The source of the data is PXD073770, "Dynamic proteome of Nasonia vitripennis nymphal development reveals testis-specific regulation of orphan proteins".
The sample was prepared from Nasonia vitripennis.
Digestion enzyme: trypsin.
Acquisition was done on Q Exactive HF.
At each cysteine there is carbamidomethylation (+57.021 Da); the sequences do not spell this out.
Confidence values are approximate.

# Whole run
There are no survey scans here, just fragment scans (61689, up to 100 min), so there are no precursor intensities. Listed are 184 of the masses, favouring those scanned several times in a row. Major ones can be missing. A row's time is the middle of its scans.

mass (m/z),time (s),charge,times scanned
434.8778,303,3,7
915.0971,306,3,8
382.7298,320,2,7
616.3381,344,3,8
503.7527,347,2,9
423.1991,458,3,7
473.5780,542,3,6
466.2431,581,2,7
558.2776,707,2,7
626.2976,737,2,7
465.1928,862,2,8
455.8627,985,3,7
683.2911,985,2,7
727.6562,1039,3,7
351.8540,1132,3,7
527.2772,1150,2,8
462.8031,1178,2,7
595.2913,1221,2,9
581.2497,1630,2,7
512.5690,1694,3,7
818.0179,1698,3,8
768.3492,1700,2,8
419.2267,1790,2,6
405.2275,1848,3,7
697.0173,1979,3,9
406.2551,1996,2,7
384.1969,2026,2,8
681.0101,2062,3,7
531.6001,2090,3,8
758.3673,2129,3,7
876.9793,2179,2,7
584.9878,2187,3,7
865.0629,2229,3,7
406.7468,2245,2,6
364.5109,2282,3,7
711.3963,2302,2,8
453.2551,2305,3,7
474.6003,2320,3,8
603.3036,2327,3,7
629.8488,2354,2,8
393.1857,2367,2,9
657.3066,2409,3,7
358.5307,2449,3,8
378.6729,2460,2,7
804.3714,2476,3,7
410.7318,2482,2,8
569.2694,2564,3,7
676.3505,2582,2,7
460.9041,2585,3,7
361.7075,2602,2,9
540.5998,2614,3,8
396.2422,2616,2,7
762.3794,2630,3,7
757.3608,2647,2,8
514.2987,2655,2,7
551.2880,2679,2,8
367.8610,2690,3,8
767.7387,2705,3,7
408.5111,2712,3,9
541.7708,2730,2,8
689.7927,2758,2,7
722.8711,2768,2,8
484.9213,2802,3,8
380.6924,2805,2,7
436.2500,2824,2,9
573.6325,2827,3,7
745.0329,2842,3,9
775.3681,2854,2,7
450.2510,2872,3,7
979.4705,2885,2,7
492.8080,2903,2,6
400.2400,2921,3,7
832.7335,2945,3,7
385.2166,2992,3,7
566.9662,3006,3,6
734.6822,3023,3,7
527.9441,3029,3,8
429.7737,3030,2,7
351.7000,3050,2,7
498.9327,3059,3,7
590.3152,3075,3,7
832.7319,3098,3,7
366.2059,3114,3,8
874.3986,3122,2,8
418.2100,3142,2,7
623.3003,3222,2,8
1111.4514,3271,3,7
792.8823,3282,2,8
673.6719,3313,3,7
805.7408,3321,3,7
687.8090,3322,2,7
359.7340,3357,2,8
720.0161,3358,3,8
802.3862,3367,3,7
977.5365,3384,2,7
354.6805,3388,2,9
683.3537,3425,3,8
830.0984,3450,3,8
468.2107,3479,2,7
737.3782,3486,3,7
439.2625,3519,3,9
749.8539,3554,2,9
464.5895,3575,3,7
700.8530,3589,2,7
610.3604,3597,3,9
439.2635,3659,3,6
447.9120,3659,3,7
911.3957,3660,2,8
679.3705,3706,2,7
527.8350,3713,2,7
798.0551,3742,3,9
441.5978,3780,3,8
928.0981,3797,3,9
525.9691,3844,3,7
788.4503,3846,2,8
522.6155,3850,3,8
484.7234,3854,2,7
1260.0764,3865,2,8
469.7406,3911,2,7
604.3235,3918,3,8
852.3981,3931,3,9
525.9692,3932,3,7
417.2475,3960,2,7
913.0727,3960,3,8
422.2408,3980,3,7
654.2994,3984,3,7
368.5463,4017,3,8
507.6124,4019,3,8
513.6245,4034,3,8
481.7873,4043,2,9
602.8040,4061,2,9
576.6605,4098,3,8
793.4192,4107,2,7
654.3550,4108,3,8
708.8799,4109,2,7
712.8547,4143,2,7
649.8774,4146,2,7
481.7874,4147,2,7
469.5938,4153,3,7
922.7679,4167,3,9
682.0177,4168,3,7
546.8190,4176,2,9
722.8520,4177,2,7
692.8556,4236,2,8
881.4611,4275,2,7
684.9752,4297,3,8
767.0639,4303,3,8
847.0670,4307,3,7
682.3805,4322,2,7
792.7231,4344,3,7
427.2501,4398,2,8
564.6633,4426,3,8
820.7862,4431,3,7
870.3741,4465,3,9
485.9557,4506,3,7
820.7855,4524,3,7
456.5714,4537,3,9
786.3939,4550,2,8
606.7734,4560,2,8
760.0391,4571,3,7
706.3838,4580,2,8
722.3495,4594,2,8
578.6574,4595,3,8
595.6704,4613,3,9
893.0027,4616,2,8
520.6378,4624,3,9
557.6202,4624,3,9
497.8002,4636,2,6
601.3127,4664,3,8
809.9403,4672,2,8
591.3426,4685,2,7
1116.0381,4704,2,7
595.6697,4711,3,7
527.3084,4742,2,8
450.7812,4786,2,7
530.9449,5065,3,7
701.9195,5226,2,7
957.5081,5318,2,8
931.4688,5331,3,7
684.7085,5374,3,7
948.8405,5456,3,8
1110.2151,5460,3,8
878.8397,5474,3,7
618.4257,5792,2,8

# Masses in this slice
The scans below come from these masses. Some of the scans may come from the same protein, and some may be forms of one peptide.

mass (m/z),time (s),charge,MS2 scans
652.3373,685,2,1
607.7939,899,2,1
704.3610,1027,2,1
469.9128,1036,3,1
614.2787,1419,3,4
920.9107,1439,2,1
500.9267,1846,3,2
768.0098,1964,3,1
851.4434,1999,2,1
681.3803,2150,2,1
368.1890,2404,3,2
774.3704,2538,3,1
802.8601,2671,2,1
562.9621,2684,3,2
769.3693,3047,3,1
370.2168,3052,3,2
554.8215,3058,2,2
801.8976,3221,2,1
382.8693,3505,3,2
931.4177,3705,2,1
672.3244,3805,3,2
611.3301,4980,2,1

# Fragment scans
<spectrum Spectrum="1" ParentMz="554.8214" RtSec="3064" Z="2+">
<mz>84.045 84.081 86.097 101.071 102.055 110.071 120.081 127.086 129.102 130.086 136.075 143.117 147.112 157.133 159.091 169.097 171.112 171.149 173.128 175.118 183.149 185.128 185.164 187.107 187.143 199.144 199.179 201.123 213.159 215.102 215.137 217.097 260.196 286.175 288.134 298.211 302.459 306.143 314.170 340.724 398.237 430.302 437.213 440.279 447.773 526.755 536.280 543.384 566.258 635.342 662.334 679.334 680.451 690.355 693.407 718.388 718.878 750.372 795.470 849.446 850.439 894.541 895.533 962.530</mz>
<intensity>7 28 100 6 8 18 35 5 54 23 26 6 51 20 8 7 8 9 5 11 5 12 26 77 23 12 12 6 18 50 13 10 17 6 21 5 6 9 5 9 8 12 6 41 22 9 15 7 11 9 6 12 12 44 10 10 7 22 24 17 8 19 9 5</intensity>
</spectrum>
Ranked matches:
  DVVDHIAVLK 99%
From: Eukaryotic translation initiation factor 4 gamma 3-like (A0A7M6UG08)
Peak identities: 84.081 [immonium K-17]; 86.097 [immonium L/I]; 110.071 [immonium H]; 129.102 [y1-18]; 130.086 [y1-17]; 143.117 [int. AV-28]; 147.112 [y1]; 157.133 [int. IA-28]; 171.112 [int. AV]; 171.149 [int. VV-28]; 185.128 [int. IA]; 185.164 [int. VL-28]; 187.107 [a2]; 199.144 [int. VV]; 213.159 [int. VL]; 215.102 [b2]; 260.196 [y2]; 286.175 [a3]; 314.170 [b3]; 340.724 [y6^2]; 398.237 [y7^2]; 430.302 [y4]; 437.213 [int. DHIA]; 447.773 [y8^2]; 543.384 [y5]; 566.258 [b5]; 679.334 [b6]; 680.451 [y6]; 750.372 [b7]; 795.470 [y7]; 849.446 [b8]; 894.541 [y8]; 962.530 [b9]

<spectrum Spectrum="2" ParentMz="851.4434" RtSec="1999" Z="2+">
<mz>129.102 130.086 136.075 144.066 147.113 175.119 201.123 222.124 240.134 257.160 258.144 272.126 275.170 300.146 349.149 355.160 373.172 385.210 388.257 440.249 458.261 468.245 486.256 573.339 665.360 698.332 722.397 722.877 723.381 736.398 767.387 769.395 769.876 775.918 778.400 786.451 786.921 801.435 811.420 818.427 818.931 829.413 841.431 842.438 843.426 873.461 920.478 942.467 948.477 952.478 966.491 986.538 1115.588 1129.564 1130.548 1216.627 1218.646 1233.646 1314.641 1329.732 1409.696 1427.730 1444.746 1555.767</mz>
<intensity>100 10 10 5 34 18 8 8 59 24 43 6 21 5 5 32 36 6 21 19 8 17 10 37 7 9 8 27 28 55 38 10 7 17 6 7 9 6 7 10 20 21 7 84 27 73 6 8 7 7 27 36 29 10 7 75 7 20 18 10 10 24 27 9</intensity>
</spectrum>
Ranked matches:
  EKDITELHYGQIQK 99%
From: Eukaryotic translation initiation factor 4 gamma 3-like (A0A7M6UG08)
Peak identities: 129.102 [y1-18]; 130.086 [y1-17]; 136.075 [immonium Y]; 147.113 [y1]; 240.134 [b2-18]; 257.160 [y2-18]; 258.144 [b2]; 275.170 [y2]; 349.149 [int. YGQ]; 355.160 [b3-18]; 373.172 [b3]; 388.257 [y3]; 458.261 [a4]; 468.245 [b4-18]; 486.256 [b4]; 573.339 [y5]; 665.360 [y11^2]; 698.332 [b6-18]; 722.877 [y12^2]; 723.381 [y12^2 13C]; 736.398 [y6]; 769.395 [b13-18^2]; 769.876 [b13-17^2]; 778.400 [b13^2]; 786.921 [y13^2]; 811.420 [b7-18]; 842.438 [p-18^2]; 873.461 [y7]; 948.477 [b8-18]; 966.491 [b8]; 986.538 [y8]; 1115.588 [y9]; 1129.564 [b9]; 1216.627 [y10]; 1314.641 [b11]; 1329.732 [y11]; 1409.696 [b12-18]; 1427.730 [b12]; 1444.746 [y12]; 1555.767 [b13]

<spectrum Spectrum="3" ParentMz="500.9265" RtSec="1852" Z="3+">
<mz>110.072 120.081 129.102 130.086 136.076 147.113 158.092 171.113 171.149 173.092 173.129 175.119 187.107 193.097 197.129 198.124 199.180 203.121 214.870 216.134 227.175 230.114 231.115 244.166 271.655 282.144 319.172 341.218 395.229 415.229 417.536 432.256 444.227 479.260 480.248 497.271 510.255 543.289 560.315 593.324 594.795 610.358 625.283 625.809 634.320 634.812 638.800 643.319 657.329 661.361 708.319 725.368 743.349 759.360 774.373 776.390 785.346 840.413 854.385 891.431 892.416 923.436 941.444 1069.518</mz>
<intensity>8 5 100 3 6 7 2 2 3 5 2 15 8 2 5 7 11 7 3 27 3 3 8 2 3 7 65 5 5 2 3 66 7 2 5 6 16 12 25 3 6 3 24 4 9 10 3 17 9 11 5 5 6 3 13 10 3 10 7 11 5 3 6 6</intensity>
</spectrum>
Ranked matches:
  SKPPSIDDTQLGSR 98%
From: Eukaryotic translation initiation factor 4 gamma 3-like (A0A7M6UG08)
Peak identities: 158.092 [y1-17]; 171.113 [int. LG]; 175.119 [y1]; 198.124 [b2-18]; 216.134 [b2]; 230.114 [int. TQ]; 271.655 [y5-18^2]; 282.144 [int. PPS]; 319.172 [y3]; 395.229 [int. PPSI]; 415.229 [y4-17]; 432.256 [y4]; 479.260 [b5-18]; 480.248 [b5-17]; 497.271 [b5]; 510.255 [int. PPSID]; 543.289 [y5-17]; 560.315 [y5]; 593.324 [b6-17]; 594.795 [y11^2]; 610.358 [b6]; 625.283 [int. PPSIDD]; 634.320 [y12-18^2]; 634.812 [y12-17^2]; 643.319 [y12^2]; 661.361 [y6]; 759.360 [y7-17]; 776.390 [y7]; 840.413 [b8]; 923.436 [b9-18]; 1069.518 [b10]

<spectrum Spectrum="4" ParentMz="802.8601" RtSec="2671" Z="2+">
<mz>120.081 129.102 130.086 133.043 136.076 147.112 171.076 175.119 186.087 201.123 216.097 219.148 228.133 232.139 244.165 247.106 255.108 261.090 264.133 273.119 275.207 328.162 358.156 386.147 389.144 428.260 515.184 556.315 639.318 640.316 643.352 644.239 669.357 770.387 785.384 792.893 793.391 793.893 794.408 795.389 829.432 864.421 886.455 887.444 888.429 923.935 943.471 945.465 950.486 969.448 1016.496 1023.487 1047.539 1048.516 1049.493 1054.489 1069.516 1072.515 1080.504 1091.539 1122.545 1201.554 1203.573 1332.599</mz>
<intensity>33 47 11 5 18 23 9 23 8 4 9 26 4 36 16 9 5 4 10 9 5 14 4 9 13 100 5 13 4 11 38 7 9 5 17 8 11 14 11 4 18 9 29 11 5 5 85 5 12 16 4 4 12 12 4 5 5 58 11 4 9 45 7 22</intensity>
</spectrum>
Ranked matches:
  GAGSMEEGGWSQPVGR 99%
From: Eukaryotic translation initiation factor 4 gamma 3-like (A0A7M6UG08)
Peak identities: 175.119 [y1]; 186.087 [b3]; 216.097 [int. SQ]; 232.139 [y2]; 255.108 [b4-18]; 261.090 [int. ME]; 273.119 [b4]; 386.147 [b5-18]; 428.260 [y4]; 515.184 [b6-18]; 556.315 [y5]; 643.352 [y6]; 644.239 [b7-18]; 829.432 [y7]; 886.455 [y8]; 943.471 [y9]; 1072.515 [y10]; 1201.554 [y11]; 1332.599 [y12]

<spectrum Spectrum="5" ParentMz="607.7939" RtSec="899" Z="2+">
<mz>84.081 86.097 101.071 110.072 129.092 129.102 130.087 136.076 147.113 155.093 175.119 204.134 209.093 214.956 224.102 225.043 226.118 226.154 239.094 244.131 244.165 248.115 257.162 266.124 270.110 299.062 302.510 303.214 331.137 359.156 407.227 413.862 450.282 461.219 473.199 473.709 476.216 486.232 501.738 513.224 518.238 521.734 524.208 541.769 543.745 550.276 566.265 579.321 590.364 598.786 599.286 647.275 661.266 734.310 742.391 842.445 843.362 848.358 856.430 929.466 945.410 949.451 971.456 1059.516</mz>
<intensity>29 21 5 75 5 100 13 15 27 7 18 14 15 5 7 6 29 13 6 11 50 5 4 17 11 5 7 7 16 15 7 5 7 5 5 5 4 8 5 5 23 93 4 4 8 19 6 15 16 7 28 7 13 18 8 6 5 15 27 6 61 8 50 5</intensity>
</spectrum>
Ranked matches:
  DKDNYEFRK 99%
From: Eukaryotic translation initiation factor 4 gamma 3-like (A0A7M6UG08)
Peak identities: 84.081 [immonium K-17]; 129.102 [y1-18]; 130.087 [y1-17]; 136.076 [immonium Y]; 147.113 [y1]; 226.118 [b2-18]; 244.131 [b2]; 303.214 [y2]; 359.156 [b3]; 450.282 [y3]; 473.199 [b4]; 486.232 [y7^2]; 541.769 [y8-17^2]; 550.276 [y8^2]; 579.321 [y4]; 598.786 [p-18^2]; 599.286 [p-17^2]; 742.391 [y5]; 856.430 [y6]; 971.456 [y7]

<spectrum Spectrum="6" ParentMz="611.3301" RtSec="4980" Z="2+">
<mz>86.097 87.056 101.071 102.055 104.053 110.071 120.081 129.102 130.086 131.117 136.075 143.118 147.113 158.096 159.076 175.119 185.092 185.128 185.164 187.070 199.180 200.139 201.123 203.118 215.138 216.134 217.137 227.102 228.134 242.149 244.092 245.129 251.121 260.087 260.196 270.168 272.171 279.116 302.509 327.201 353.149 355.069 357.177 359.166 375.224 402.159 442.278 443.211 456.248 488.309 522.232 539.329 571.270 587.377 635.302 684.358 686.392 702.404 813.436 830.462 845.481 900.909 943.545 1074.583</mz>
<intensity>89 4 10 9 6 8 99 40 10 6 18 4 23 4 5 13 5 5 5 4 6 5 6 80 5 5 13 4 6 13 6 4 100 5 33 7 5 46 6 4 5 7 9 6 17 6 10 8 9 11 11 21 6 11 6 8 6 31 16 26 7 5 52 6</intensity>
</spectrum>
Ranked matches:
  FMLQDVIDLK 99%
From: Eukaryotic translation initiation factor 4 gamma 3-like (A0A7M6UG08)
Peak identities: 86.097 [immonium L/I]; 101.071 [immonium Q]; 104.053 [immonium M]; 120.081 [immonium F]; 129.102 [y1-18]; 130.086 [y1-17]; 147.113 [y1]; 217.137 [int. ML-28]; 242.149 [int. LQ]; 244.092 [int. QD]; 245.129 [int. ML]; 251.121 [a2]; 260.196 [y2]; 279.116 [b2]; 357.177 [int. LQD]; 375.224 [y3]; 443.211 [int. DVID]; 456.248 [int. LQDV]; 488.309 [y4]; 587.377 [y5]; 702.404 [y6]; 813.436 [y7-17]; 830.462 [y7]; 943.545 [y8]; 1074.583 [y9]

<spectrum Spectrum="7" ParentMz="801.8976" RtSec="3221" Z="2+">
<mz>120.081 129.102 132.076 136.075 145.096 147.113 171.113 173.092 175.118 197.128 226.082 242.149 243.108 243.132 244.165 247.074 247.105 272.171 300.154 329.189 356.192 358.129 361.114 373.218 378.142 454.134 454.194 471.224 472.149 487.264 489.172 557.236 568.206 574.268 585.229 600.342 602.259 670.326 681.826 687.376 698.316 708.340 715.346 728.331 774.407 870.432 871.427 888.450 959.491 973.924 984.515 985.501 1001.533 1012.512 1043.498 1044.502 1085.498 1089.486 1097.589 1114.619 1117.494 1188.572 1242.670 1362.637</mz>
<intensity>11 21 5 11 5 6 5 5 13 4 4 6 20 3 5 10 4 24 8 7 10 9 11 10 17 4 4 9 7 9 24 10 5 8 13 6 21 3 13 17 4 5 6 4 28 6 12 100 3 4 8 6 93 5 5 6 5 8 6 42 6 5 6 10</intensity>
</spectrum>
Ranked matches:
  MDNQLINSSLNTPR 99%
From: Eukaryotic translation initiation factor 4 gamma 3-like (A0A7M6UG08)
Peak identities: 175.118 [y1]; 242.149 [int. QL]; 243.108 [int. NQ]; 247.074 [b2]; 272.171 [y2]; 356.192 [y3-17]; 361.114 [b3]; 373.218 [y3]; 472.149 [b4-17]; 487.264 [y4]; 489.172 [b4]; 585.229 [b5-17]; 600.342 [y5]; 602.259 [b5]; 687.376 [y6]; 698.316 [b6-17]; 715.346 [b6]; 774.407 [y7]; 870.432 [y8-18]; 871.427 [y8-17]; 888.450 [y8]; 984.515 [y9-17]; 1001.533 [y9]; 1097.589 [y10-17]; 1114.619 [y10]; 1242.670 [y11]

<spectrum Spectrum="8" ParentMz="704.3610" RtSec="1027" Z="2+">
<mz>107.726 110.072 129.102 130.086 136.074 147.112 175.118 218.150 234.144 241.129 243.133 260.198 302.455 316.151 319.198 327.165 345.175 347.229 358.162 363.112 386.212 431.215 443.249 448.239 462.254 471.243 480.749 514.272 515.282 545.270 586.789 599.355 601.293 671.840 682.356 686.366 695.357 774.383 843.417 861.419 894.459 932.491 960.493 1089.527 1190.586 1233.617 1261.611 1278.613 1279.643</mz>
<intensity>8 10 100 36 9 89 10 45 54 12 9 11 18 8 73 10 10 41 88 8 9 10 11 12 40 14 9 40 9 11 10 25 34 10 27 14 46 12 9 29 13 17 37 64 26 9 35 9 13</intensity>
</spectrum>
Ranked matches:
  TRQQPYSVETAK 90%
From: Eukaryotic translation initiation factor 4 gamma 3-like (A0A7M6UG08)
Peak identities: 129.102 [y1-18]; 130.086 [y1-17]; 136.074 [immonium Y]; 147.112 [y1]; 218.150 [y2]; 241.129 [b2-17]; 316.151 [int. SVE]; 319.198 [y3]; 386.212 [b3]; 431.215 [b7^2]; 448.239 [y4]; 480.749 [b8^2]; 514.272 [b4]; 545.270 [b9^2]; 586.789 [b10-18^2]; 695.357 [p-18^2]; 774.383 [b6]; 843.417 [b7-18]; 861.419 [b7]; 894.459 [y8]; 932.491 [a8]; 960.493 [b8]; 1089.527 [b9]; 1190.586 [b10]; 1233.617 [a11]; 1261.611 [b11]

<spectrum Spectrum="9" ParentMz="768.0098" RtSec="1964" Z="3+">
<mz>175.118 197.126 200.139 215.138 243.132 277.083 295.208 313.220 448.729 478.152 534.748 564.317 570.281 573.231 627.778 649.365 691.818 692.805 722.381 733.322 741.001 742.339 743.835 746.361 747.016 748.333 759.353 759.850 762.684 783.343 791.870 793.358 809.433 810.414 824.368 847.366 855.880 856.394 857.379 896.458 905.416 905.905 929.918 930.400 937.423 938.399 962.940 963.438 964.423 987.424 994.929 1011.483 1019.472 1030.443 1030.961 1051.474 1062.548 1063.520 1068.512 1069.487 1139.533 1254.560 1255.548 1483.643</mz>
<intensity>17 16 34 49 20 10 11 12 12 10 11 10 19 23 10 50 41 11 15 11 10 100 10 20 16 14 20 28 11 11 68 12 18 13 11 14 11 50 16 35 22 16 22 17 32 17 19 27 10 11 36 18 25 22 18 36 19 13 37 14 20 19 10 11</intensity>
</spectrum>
Ranked matches:
  ELSNM[Oxidation]EVTGADAGDSSSANFRK 99%
From: Eukaryotic translation initiation factor 4 gamma 3-like (A0A7M6UG08)
Peak identities: 215.138 [a2]; 243.132 [b2]; 277.083 [int. M[Oxidation]E]; 448.729 [y8^2]; 534.748 [y10^2]; 564.317 [y4]; 570.281 [y11^2]; 573.231 [b5-18]; 627.778 [y12^2]; 691.818 [y14^2]; 722.381 [y6]; 733.322 [y15-18^2]; 742.339 [y15^2]; 783.343 [y16-17^2]; 791.870 [y16^2]; 809.433 [y7]; 856.394 [y17^2]; 896.458 [y8]; 929.918 [y18^2]; 1011.483 [y9]; 1030.443 [y20^2]; 1051.474 [y10-17]; 1068.512 [y10]; 1139.533 [y11]; 1254.560 [y12]; 1483.643 [y15]

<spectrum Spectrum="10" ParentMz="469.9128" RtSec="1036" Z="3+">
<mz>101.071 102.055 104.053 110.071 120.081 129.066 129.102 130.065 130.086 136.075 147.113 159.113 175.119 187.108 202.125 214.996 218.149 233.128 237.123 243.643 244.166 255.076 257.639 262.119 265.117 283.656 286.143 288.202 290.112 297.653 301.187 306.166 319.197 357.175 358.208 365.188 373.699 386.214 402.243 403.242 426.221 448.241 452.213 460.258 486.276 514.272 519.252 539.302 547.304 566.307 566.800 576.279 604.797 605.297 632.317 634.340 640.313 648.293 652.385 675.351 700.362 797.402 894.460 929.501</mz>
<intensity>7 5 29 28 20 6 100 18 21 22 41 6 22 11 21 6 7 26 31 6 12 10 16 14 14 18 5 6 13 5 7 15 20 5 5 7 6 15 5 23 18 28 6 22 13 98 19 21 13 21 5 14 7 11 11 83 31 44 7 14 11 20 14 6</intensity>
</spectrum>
Same neutral mass as scan 8, at another charge and at about the same time. Recurring here: that scan's b3, b4, y1, y2, y3, y4 and y8.
Ranked matches:
  TRQQPYSVETAK 99%
From: Eukaryotic translation initiation factor 4 gamma 3-like (A0A7M6UG08)
Peak identities: 101.071 [immonium Q]; 102.055 [immonium E]; 129.102 [y1-18]; 130.086 [y1-17]; 136.075 [immonium Y]; 147.113 [y1]; 218.149 [y2]; 257.639 [b4^2]; 297.653 [b5-17^2]; 301.187 [y3-18]; 306.166 [b5^2]; 319.197 [y3]; 386.214 [b3]; 448.241 [y4]; 486.276 [a4]; 514.272 [b4]; 547.304 [y5]; 634.340 [y6]; 797.402 [y7]; 894.460 [y8]

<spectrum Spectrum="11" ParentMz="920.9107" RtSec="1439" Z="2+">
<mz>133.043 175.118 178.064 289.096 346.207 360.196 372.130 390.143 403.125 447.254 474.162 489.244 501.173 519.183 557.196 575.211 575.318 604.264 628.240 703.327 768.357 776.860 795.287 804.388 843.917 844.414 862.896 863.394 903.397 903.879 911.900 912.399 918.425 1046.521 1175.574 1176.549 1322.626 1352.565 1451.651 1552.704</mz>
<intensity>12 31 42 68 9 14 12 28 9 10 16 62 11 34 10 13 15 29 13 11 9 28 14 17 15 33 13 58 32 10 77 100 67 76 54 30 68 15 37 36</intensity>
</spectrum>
Ranked matches:
  CQTEFEKNTVDENAR 99%
From: Eukaryotic translation initiation factor 4 gamma 3-like (A0A7M6UG08)
Peak identities: 133.043 [a1]; 175.118 [y1]; 289.096 [b2]; 360.196 [y3]; 372.130 [b3-18]; 390.143 [b3]; 489.244 [y4]; 501.173 [b4-18]; 519.183 [b4]; 604.264 [y5]; 703.327 [y6]; 768.357 [y13-17^2]; 776.860 [y13^2]; 795.287 [b6]; 804.388 [y7]; 911.900 [p-18^2]; 912.399 [p-17^2]; 918.425 [y8]; 1046.521 [y9]; 1175.574 [y10]; 1322.626 [y11]; 1352.565 [b11]; 1451.651 [y12]; 1552.704 [y13]

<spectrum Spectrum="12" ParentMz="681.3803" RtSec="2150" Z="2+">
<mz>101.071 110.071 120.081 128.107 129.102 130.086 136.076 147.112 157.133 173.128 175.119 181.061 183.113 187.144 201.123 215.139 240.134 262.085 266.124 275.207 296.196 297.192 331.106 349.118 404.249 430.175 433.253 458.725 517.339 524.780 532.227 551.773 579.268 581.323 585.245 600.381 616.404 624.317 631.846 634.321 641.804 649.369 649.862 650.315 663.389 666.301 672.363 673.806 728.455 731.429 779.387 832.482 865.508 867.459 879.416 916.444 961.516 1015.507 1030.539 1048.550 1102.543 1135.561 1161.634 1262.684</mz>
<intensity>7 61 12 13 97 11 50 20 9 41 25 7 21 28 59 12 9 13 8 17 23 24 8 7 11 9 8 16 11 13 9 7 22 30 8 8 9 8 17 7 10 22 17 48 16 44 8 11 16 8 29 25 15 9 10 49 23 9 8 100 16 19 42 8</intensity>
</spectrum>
Ranked matches:
  VTISETDVIEKK 99%
From: Eukaryotic translation initiation factor 4 gamma 3-like (A0A7M6UG08)
Peak identities: 129.102 [y1-18]; 130.086 [y1-17]; 147.112 [y1]; 173.128 [a2]; 183.113 [b2-18]; 201.123 [b2]; 275.207 [y2]; 296.196 [b3-18]; 404.249 [y3]; 517.339 [y4]; 524.780 [y9^2]; 581.323 [y10^2]; 616.404 [y5]; 631.846 [y11^2]; 731.429 [y6]; 832.482 [y7]; 961.516 [y8]; 1030.539 [y9-18]; 1048.550 [y9]; 1161.634 [y10]; 1262.684 [y11]
Likely co-fragmented peptide: NM[Oxidation]SVHLSPCFR, charge 2, m/z 682.31; its peaks: 175.119 [y1]; 262.085 [b2]; 349.118 [b3]; 579.268 [y4]; 585.245 [b5]; 666.301 [y5]; 779.387 [y6]; 916.444 [y7]; 1015.507 [y8]; 1102.543 [y9]

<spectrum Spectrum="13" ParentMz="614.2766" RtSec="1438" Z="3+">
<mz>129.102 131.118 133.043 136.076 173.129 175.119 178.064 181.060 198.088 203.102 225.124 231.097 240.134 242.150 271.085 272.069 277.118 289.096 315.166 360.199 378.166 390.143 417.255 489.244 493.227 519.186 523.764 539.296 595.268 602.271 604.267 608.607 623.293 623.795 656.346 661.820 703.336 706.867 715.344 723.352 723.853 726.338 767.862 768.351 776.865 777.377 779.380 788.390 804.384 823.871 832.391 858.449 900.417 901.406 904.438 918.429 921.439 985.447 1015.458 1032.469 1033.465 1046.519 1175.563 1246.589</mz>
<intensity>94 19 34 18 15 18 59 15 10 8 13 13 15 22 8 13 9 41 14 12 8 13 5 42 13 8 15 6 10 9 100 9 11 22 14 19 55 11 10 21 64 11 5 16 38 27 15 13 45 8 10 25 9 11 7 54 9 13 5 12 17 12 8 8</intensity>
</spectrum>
The same neutral mass as scan 11, in a different charge state and at about the same time. Recurring here: that scan's y4, y5, y6, y7, y8, y9, y10 and y13^2.
Ranked matches:
  CQTEFEKNTVDENAR 99%
From: Eukaryotic translation initiation factor 4 gamma 3-like (A0A7M6UG08)
Peak identities: 133.043 [a1]; 175.119 [y1]; 203.102 [int. TE-28]; 231.097 [int. TE]; 271.085 [b2-18]; 272.069 [b2-17]; 277.118 [int. EF]; 289.096 [b2]; 315.166 [int. NTV]; 360.199 [y3]; 378.166 [int. TEF]; 390.143 [b3]; 489.244 [y4]; 519.186 [b4]; 523.764 [y9^2]; 604.267 [y5]; 661.820 [y11^2]; 703.336 [y6]; 726.338 [y12^2]; 767.862 [y13-18^2]; 768.351 [y13-17^2]; 776.865 [y13^2]; 804.384 [y7]; 900.417 [y8-18]; 901.406 [y8-17]; 918.429 [y8]; 1046.519 [y9]; 1175.563 [y10]

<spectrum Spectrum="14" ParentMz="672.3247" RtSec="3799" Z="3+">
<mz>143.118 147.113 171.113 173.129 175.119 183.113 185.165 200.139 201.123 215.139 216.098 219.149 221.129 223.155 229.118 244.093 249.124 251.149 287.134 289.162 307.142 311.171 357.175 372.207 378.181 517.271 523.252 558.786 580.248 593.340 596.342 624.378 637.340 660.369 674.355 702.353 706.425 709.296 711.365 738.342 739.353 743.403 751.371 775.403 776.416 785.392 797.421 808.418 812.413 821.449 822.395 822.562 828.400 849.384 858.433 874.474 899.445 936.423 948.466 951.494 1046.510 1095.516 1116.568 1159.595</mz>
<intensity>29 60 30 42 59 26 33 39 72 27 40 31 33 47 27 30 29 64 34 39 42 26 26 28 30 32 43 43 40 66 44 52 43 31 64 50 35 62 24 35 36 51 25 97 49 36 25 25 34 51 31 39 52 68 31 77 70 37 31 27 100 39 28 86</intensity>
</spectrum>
Ranked matches:
  HLLTQIDEENLECLCK 99%
From: Eukaryotic translation initiation factor 4 gamma 3-like (A0A7M6UG08)
Peak identities: 147.113 [y1]; 223.155 [a2]; 251.149 [b2]; 307.142 [y2]; 580.248 [y4]; 593.340 [b5]; 706.425 [b6]; 709.296 [y5]; 821.449 [b7]; 822.395 [y6]; 936.423 [y7]

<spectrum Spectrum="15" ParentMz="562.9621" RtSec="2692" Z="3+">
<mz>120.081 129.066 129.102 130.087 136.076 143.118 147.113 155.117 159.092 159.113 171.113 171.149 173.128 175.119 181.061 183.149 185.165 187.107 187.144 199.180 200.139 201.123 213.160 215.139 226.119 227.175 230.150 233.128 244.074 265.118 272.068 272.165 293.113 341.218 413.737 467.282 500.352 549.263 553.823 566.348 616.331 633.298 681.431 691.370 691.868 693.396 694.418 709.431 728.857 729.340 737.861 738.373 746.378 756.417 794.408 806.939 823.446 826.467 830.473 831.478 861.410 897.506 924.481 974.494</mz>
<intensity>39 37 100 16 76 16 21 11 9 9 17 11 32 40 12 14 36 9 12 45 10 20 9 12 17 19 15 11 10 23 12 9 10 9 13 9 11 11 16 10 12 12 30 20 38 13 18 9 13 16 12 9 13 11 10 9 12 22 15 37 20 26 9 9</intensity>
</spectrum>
Ranked matches:
  VLEDKQIDLSDHFK 99%
From: Eukaryotic translation initiation factor 4 gamma 3-like (A0A7M6UG08)
Peak identities: 120.081 [immonium F]; 129.102 [y1-18]; 130.087 [y1-17]; 147.113 [y1]; 185.165 [a2]; 213.160 [b2]; 413.737 [b7^2]; 633.298 [y5]; 728.857 [y12-18^2]; 737.861 [y12^2]; 746.378 [y6]; 794.408 [y13^2]; 826.467 [b7]; 861.410 [y7]; 974.494 [y8]

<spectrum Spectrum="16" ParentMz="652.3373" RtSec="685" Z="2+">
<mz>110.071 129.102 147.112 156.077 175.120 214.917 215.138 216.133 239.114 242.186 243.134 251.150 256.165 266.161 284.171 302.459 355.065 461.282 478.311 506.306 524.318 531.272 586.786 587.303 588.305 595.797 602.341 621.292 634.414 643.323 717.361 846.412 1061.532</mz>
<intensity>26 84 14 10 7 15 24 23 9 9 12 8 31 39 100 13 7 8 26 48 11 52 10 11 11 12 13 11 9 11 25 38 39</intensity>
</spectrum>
Ranked matches:
  IESKEDAMRPK 99%
From: Eukaryotic translation initiation factor 4 gamma 3-like (A0A7M6UG08)
Peak identities: 129.102 [y1-18]; 147.112 [y1]; 215.138 [a2]; 243.134 [b2]; 531.272 [y9^2]; 586.786 [y10-18^2]; 587.303 [b5]; 595.797 [y10^2]; 602.341 [y5]; 643.323 [p-18^2]; 846.412 [y7]; 1061.532 [y9]

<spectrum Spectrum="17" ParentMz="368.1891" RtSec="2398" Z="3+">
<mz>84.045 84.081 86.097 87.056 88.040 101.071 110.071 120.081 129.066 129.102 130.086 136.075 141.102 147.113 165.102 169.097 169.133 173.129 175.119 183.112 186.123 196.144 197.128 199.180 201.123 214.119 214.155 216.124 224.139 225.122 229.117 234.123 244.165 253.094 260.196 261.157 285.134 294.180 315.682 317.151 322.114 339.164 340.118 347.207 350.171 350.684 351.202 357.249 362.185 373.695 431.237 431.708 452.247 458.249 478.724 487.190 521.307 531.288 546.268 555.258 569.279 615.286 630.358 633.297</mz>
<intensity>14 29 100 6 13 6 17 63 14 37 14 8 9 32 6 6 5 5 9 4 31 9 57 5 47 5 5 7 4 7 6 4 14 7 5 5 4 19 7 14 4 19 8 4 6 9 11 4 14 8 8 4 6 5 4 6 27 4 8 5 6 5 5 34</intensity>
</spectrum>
Ranked matches:
  QIDLSDHFK 99%
From: Eukaryotic translation initiation factor 4 gamma 3-like (A0A7M6UG08)
Peak identities: 84.045 [immonium Q-17]; 84.081 [immonium K-17]; 86.097 [immonium L/I]; 88.040 [immonium D]; 101.071 [a1]; 110.071 [immonium H]; 120.081 [immonium F]; 129.102 [y1-18]; 130.086 [y1-17]; 147.113 [y1]; 173.129 [int. LS-28]; 183.112 [int. LS-18]; 201.123 [int. LS]; 214.155 [a2]; 216.124 [y3^2]; 224.139 [b2-18]; 225.122 [b2-17]; 229.117 [int. ID]; 253.094 [int. DH]; 285.134 [int. HF]; 294.180 [y2]; 317.151 [y5^2]; 339.164 [b3-18]; 362.185 [p-18^3]; 373.695 [y6^2]; 431.237 [y3]; 452.247 [b4-18]; 478.724 [b8^2]; 487.190 [int. SDHF]; 546.268 [y4]; 615.286 [y5-18]; 633.297 [y5]

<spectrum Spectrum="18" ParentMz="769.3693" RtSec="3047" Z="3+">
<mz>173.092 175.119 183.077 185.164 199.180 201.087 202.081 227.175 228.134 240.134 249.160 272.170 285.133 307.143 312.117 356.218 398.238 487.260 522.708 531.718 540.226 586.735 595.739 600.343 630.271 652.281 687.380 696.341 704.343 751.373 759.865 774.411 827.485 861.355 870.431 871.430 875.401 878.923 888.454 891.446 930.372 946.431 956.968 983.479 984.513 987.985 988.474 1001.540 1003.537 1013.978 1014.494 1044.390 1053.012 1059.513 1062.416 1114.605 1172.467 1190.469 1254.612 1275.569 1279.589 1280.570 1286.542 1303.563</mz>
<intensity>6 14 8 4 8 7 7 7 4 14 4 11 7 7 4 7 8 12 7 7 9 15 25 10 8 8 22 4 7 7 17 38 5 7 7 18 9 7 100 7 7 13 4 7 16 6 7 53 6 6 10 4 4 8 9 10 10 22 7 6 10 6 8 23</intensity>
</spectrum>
Ranked matches:
  EAESERMDNQLINSSLNTPR as its M+2 isotope 99%
From: Eukaryotic translation initiation factor 4 gamma 3-like (A0A7M6UG08)
Peak identities: 173.092 [a2]; 175.119 [y1]; 183.077 [b2-18]; 199.180 [int. LI-28]; 201.087 [b2]; 202.081 [int. NS]; 227.175 [int. LI]; 228.134 [int. IN]; 272.170 [y2]; 312.117 [b3-18]; 487.260 [y4]; 522.708 [b9-18^2]; 531.718 [b9^2]; 586.735 [b10-18^2]; 595.739 [b10^2]; 600.343 [y5]; 652.281 [b11^2]; 687.380 [y6]; 774.411 [y7]; 870.431 [y8-18]; 871.430 [y8-17]; 888.454 [y8]; 930.372 [b8-18]; 984.513 [y9-17]; 987.985 [y17^2]; 1001.540 [y9]; 1044.390 [b9-18]; 1062.416 [b9]; 1114.605 [y10]; 1172.467 [b10-18]; 1190.469 [b10]; 1275.569 [a11]; 1286.542 [b11-17]; 1303.563 [b11]

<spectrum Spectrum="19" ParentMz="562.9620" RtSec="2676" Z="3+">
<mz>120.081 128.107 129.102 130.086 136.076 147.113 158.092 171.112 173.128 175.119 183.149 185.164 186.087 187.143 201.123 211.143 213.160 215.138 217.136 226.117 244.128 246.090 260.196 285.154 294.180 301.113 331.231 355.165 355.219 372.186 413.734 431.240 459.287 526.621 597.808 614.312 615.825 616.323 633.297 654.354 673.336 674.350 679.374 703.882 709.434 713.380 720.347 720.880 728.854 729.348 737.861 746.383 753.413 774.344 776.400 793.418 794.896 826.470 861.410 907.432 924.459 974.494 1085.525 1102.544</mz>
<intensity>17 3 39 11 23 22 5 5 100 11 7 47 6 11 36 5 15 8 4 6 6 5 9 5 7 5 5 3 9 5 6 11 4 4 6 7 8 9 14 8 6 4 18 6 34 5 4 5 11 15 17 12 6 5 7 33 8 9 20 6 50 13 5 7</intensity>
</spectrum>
The same precursor as scan 15 and at about the same time. Recurring here: that scan's b7, b7^2, y1, y5, y6, y7, y8 and y12^2.
Ranked matches:
  VLEDKQIDLSDHFK 99%
From: Eukaryotic translation initiation factor 4 gamma 3-like (A0A7M6UG08)
Peak identities: 120.081 [immonium F]; 129.102 [y1-18]; 130.086 [y1-17]; 147.113 [y1]; 185.164 [a2]; 213.160 [b2]; 294.180 [y2]; 372.186 [int. DKQ]; 413.734 [b7^2]; 431.240 [y3]; 615.825 [y10^2]; 616.323 [y10^2 13C]; 633.297 [y5]; 673.336 [y11^2]; 713.380 [b6]; 728.854 [y12-18^2]; 729.348 [y6-17]; 737.861 [y12^2]; 746.383 [y6]; 826.470 [b7]; 861.410 [y7]; 924.459 [b8-17]; 974.494 [y8]; 1085.525 [y9-17]; 1102.544 [y9]

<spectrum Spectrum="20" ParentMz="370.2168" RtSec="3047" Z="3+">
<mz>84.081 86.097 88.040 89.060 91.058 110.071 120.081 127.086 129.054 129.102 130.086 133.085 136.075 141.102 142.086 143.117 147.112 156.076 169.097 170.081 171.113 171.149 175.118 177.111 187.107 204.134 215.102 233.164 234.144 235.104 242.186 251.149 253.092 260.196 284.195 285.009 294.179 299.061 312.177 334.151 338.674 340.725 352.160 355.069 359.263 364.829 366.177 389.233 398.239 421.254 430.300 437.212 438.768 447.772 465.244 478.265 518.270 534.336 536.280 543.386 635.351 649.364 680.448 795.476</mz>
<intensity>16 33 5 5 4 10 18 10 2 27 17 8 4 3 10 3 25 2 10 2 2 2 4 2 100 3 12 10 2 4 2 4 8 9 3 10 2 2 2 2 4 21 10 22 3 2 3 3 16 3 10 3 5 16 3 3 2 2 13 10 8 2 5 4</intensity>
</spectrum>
The same neutral mass as scan 1, in a different charge state and at about the same time. Shared peaks include scan 1's y2, y4, y5, y6, y6^2, y7, y7^2 and y8^2.
Ranked matches:
  DVVDHIAVLK 99%
From: Eukaryotic translation initiation factor 4 gamma 3-like (A0A7M6UG08)
Peak identities: 84.081 [immonium K-17]; 86.097 [immonium L/I]; 88.040 [a1]; 110.071 [immonium H]; 129.102 [y1-18]; 130.086 [y1-17]; 143.117 [int. AV-28]; 147.112 [y1]; 171.113 [int. AV]; 187.107 [a2]; 215.102 [b2]; 242.186 [y2-18]; 251.149 [int. HI]; 253.092 [int. DH]; 260.196 [y2]; 284.195 [int. IAV]; 340.725 [y6^2]; 352.160 [int. VDH]; 359.263 [y3]; 366.177 [int. DHI]; 389.233 [y7-18^2]; 398.239 [y7^2]; 421.254 [int. HIAV]; 430.300 [y4]; 437.212 [int. DHIA]; 438.768 [y8-18^2]; 447.772 [y8^2]; 465.244 [int. VDHI]; 543.386 [y5]; 680.448 [y6]; 795.476 [y7]

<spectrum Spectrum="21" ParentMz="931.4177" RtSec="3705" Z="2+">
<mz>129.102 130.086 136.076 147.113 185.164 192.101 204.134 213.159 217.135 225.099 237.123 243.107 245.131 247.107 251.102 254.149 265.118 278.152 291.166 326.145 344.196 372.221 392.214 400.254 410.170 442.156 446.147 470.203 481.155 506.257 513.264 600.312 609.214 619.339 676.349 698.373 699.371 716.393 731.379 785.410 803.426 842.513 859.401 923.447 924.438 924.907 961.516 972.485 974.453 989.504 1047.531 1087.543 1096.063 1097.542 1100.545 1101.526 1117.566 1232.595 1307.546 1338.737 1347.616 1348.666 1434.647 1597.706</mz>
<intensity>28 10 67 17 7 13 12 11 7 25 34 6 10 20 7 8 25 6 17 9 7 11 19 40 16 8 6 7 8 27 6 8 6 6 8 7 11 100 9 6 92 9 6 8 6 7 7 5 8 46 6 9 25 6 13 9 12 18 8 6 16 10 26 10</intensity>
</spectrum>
Ranked matches:
  YTYSDDQWSPLNTSGK 99%
From: Eukaryotic translation initiation factor 4 gamma 3-like (A0A7M6UG08)
Peak identities: 129.102 [y1-18]; 130.086 [y1-17]; 136.076 [immonium Y]; 147.113 [y1]; 204.134 [y2]; 237.123 [a2]; 247.107 [b2-18]; 251.102 [int. YS]; 265.118 [b2]; 291.166 [y3]; 392.214 [y4]; 410.170 [b3-18]; 481.155 [int. YSDD]; 506.257 [y5]; 513.264 [int. PLNTS]; 619.339 [y6]; 699.371 [y7-17]; 716.393 [y7]; 785.410 [y8-18]; 803.426 [y8]; 972.485 [y9-17]; 989.504 [y9]; 1100.545 [y10-17]; 1117.566 [y10]; 1232.595 [y11]; 1347.616 [y12]; 1434.647 [y13]; 1597.706 [y14]

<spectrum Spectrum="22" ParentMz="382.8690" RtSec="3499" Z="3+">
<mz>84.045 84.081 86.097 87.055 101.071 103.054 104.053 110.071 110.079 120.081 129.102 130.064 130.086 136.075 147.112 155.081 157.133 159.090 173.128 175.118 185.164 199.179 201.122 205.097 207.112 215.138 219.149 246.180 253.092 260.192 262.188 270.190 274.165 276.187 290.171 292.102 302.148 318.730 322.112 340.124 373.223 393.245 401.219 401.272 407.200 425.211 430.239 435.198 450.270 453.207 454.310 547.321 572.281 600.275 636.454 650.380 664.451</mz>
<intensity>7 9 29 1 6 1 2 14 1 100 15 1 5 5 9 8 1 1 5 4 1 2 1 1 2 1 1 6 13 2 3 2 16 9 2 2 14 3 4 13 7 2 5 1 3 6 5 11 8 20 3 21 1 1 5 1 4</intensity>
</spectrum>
Ranked matches:
  HDSLFPGFVK 99%
From: Eukaryotic translation initiation factor 4 gamma 3-like (A0A7M6UG08)
Peak identities: 84.081 [immonium K-17]; 86.097 [immonium L/I]; 110.071 [immonium H]; 120.081 [immonium F]; 129.102 [y1-18]; 130.086 [y1-17]; 147.112 [y1]; 155.081 [int. PG]; 173.128 [int. SL-28]; 201.122 [int. SL]; 205.097 [int. GF]; 246.180 [y2]; 253.092 [b2]; 274.165 [y5^2]; 302.148 [int. FPG]; 322.112 [b3-18]; 340.124 [b3]; 393.245 [y3]; 401.219 [int. PGFV]; 425.211 [a4]; 435.198 [b4-18]; 450.270 [y4]; 453.207 [b4]; 547.321 [y5]; 572.281 [a5]; 600.275 [b5]

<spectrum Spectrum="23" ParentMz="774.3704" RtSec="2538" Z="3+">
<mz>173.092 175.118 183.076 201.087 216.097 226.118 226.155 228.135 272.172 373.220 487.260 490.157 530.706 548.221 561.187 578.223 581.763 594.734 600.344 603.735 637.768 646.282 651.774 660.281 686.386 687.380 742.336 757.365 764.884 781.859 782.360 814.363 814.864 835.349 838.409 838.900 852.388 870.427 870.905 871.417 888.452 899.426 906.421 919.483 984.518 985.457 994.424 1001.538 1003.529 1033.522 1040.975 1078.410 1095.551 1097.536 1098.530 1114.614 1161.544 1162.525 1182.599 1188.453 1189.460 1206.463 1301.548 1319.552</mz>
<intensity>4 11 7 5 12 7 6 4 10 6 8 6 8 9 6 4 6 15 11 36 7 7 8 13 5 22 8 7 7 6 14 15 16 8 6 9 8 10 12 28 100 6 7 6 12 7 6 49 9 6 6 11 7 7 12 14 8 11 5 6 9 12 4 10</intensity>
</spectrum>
Ranked matches:
  EAESERM[Oxidation]DNQLINSSLNTPR as its M+1 isotope 99%
From: Eukaryotic translation initiation factor 4 gamma 3-like (A0A7M6UG08)
Peak identities: 173.092 [a2]; 175.118 [y1]; 183.076 [b2-18]; 201.087 [b2]; 216.097 [int. NT]; 228.135 [int. IN]; 272.172 [y2]; 373.220 [y3]; 487.260 [y4]; 530.706 [b9-18^2]; 594.734 [b10-18^2]; 600.344 [y5]; 603.735 [b10^2]; 651.774 [b11-17^2]; 660.281 [b11^2]; 687.380 [y6]; 870.427 [y8-18]; 871.417 [y8-17]; 888.452 [y8]; 984.518 [y9-17]; 1001.538 [y9]; 1078.410 [b9]; 1114.614 [y10]; 1188.453 [b10-18]; 1189.460 [b10-17]; 1206.463 [b10]; 1301.548 [b11-18]; 1319.552 [b11]

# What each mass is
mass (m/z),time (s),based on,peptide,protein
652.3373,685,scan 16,IESKEDAMRPK,Eukaryotic translation initiation factor 4 gamma 3-like (A0A7M6UG08)
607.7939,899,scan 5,DKDNYEFRK,Eukaryotic translation initiation factor 4 gamma 3-like (A0A7M6UG08)
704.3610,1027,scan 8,TRQQPYSVETAK,Eukaryotic translation initiation factor 4 gamma 3-like (A0A7M6UG08)
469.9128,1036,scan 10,TRQQPYSVETAK,Eukaryotic translation initiation factor 4 gamma 3-like (A0A7M6UG08)
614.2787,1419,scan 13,CQTEFEKNTVDENAR,Eukaryotic translation initiation factor 4 gamma 3-like (A0A7M6UG08)
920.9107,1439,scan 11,CQTEFEKNTVDENAR,Eukaryotic translation initiation factor 4 gamma 3-like (A0A7M6UG08)
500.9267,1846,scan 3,SKPPSIDDTQLGSR,Eukaryotic translation initiation factor 4 gamma 3-like (A0A7M6UG08)
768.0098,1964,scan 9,ELSNM[Oxidation]EVTGADAGDSSSANFRK,Eukaryotic translation initiation factor 4 gamma 3-like (A0A7M6UG08)
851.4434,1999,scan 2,EKDITELHYGQIQK,Eukaryotic translation initiation factor 4 gamma 3-like (A0A7M6UG08)
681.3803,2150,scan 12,VTISETDVIEKK,Eukaryotic translation initiation factor 4 gamma 3-like (A0A7M6UG08)
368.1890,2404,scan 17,QIDLSDHFK,Eukaryotic translation initiation factor 4 gamma 3-like (A0A7M6UG08)
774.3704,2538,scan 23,EAESERM[Oxidation]DNQLINSSLNTPR as its M+1 isotope,Eukaryotic translation initiation factor 4 gamma 3-like (A0A7M6UG08)
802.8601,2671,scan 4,GAGSMEEGGWSQPVGR,Eukaryotic translation initiation factor 4 gamma 3-like (A0A7M6UG08)
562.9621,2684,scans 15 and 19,VLEDKQIDLSDHFK,Eukaryotic translation initiation factor 4 gamma 3-like (A0A7M6UG08)
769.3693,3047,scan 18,EAESERMDNQLINSSLNTPR as its M+2 isotope,Eukaryotic translation initiation factor 4 gamma 3-like (A0A7M6UG08)
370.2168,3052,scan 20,DVVDHIAVLK,Eukaryotic translation initiation factor 4 gamma 3-like (A0A7M6UG08)
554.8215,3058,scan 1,DVVDHIAVLK,Eukaryotic translation initiation factor 4 gamma 3-like (A0A7M6UG08)
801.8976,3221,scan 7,MDNQLINSSLNTPR,Eukaryotic translation initiation factor 4 gamma 3-like (A0A7M6UG08)
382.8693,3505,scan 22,HDSLFPGFVK,Eukaryotic translation initiation factor 4 gamma 3-like (A0A7M6UG08)
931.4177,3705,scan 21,YTYSDDQWSPLNTSGK,Eukaryotic translation initiation factor 4 gamma 3-like (A0A7M6UG08)
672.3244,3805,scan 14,HLLTQIDEENLECLCK,Eukaryotic translation initiation factor 4 gamma 3-like (A0A7M6UG08)
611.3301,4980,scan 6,FMLQDVIDLK,Eukaryotic translation initiation factor 4 gamma 3-like (A0A7M6UG08)

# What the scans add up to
- Scans 1, 2, 3, 4, 5, 6, 7, 8, 9, 10, 11, 12, 13, 14, 15, 16, 17, 18, 19, 20, 21, 22 and 23: 18 peptides of Eukaryotic translation initiation factor 4 gamma 3-like (A0A7M6UG08). These scans cover residues 44-54, 66-88, 100-111, 129-138, 192-207, 260-269, 396-417, 423-437, 498-513, 521-534, 552-561, 583-602, 615-642 and 645-658 of its 1131 residues.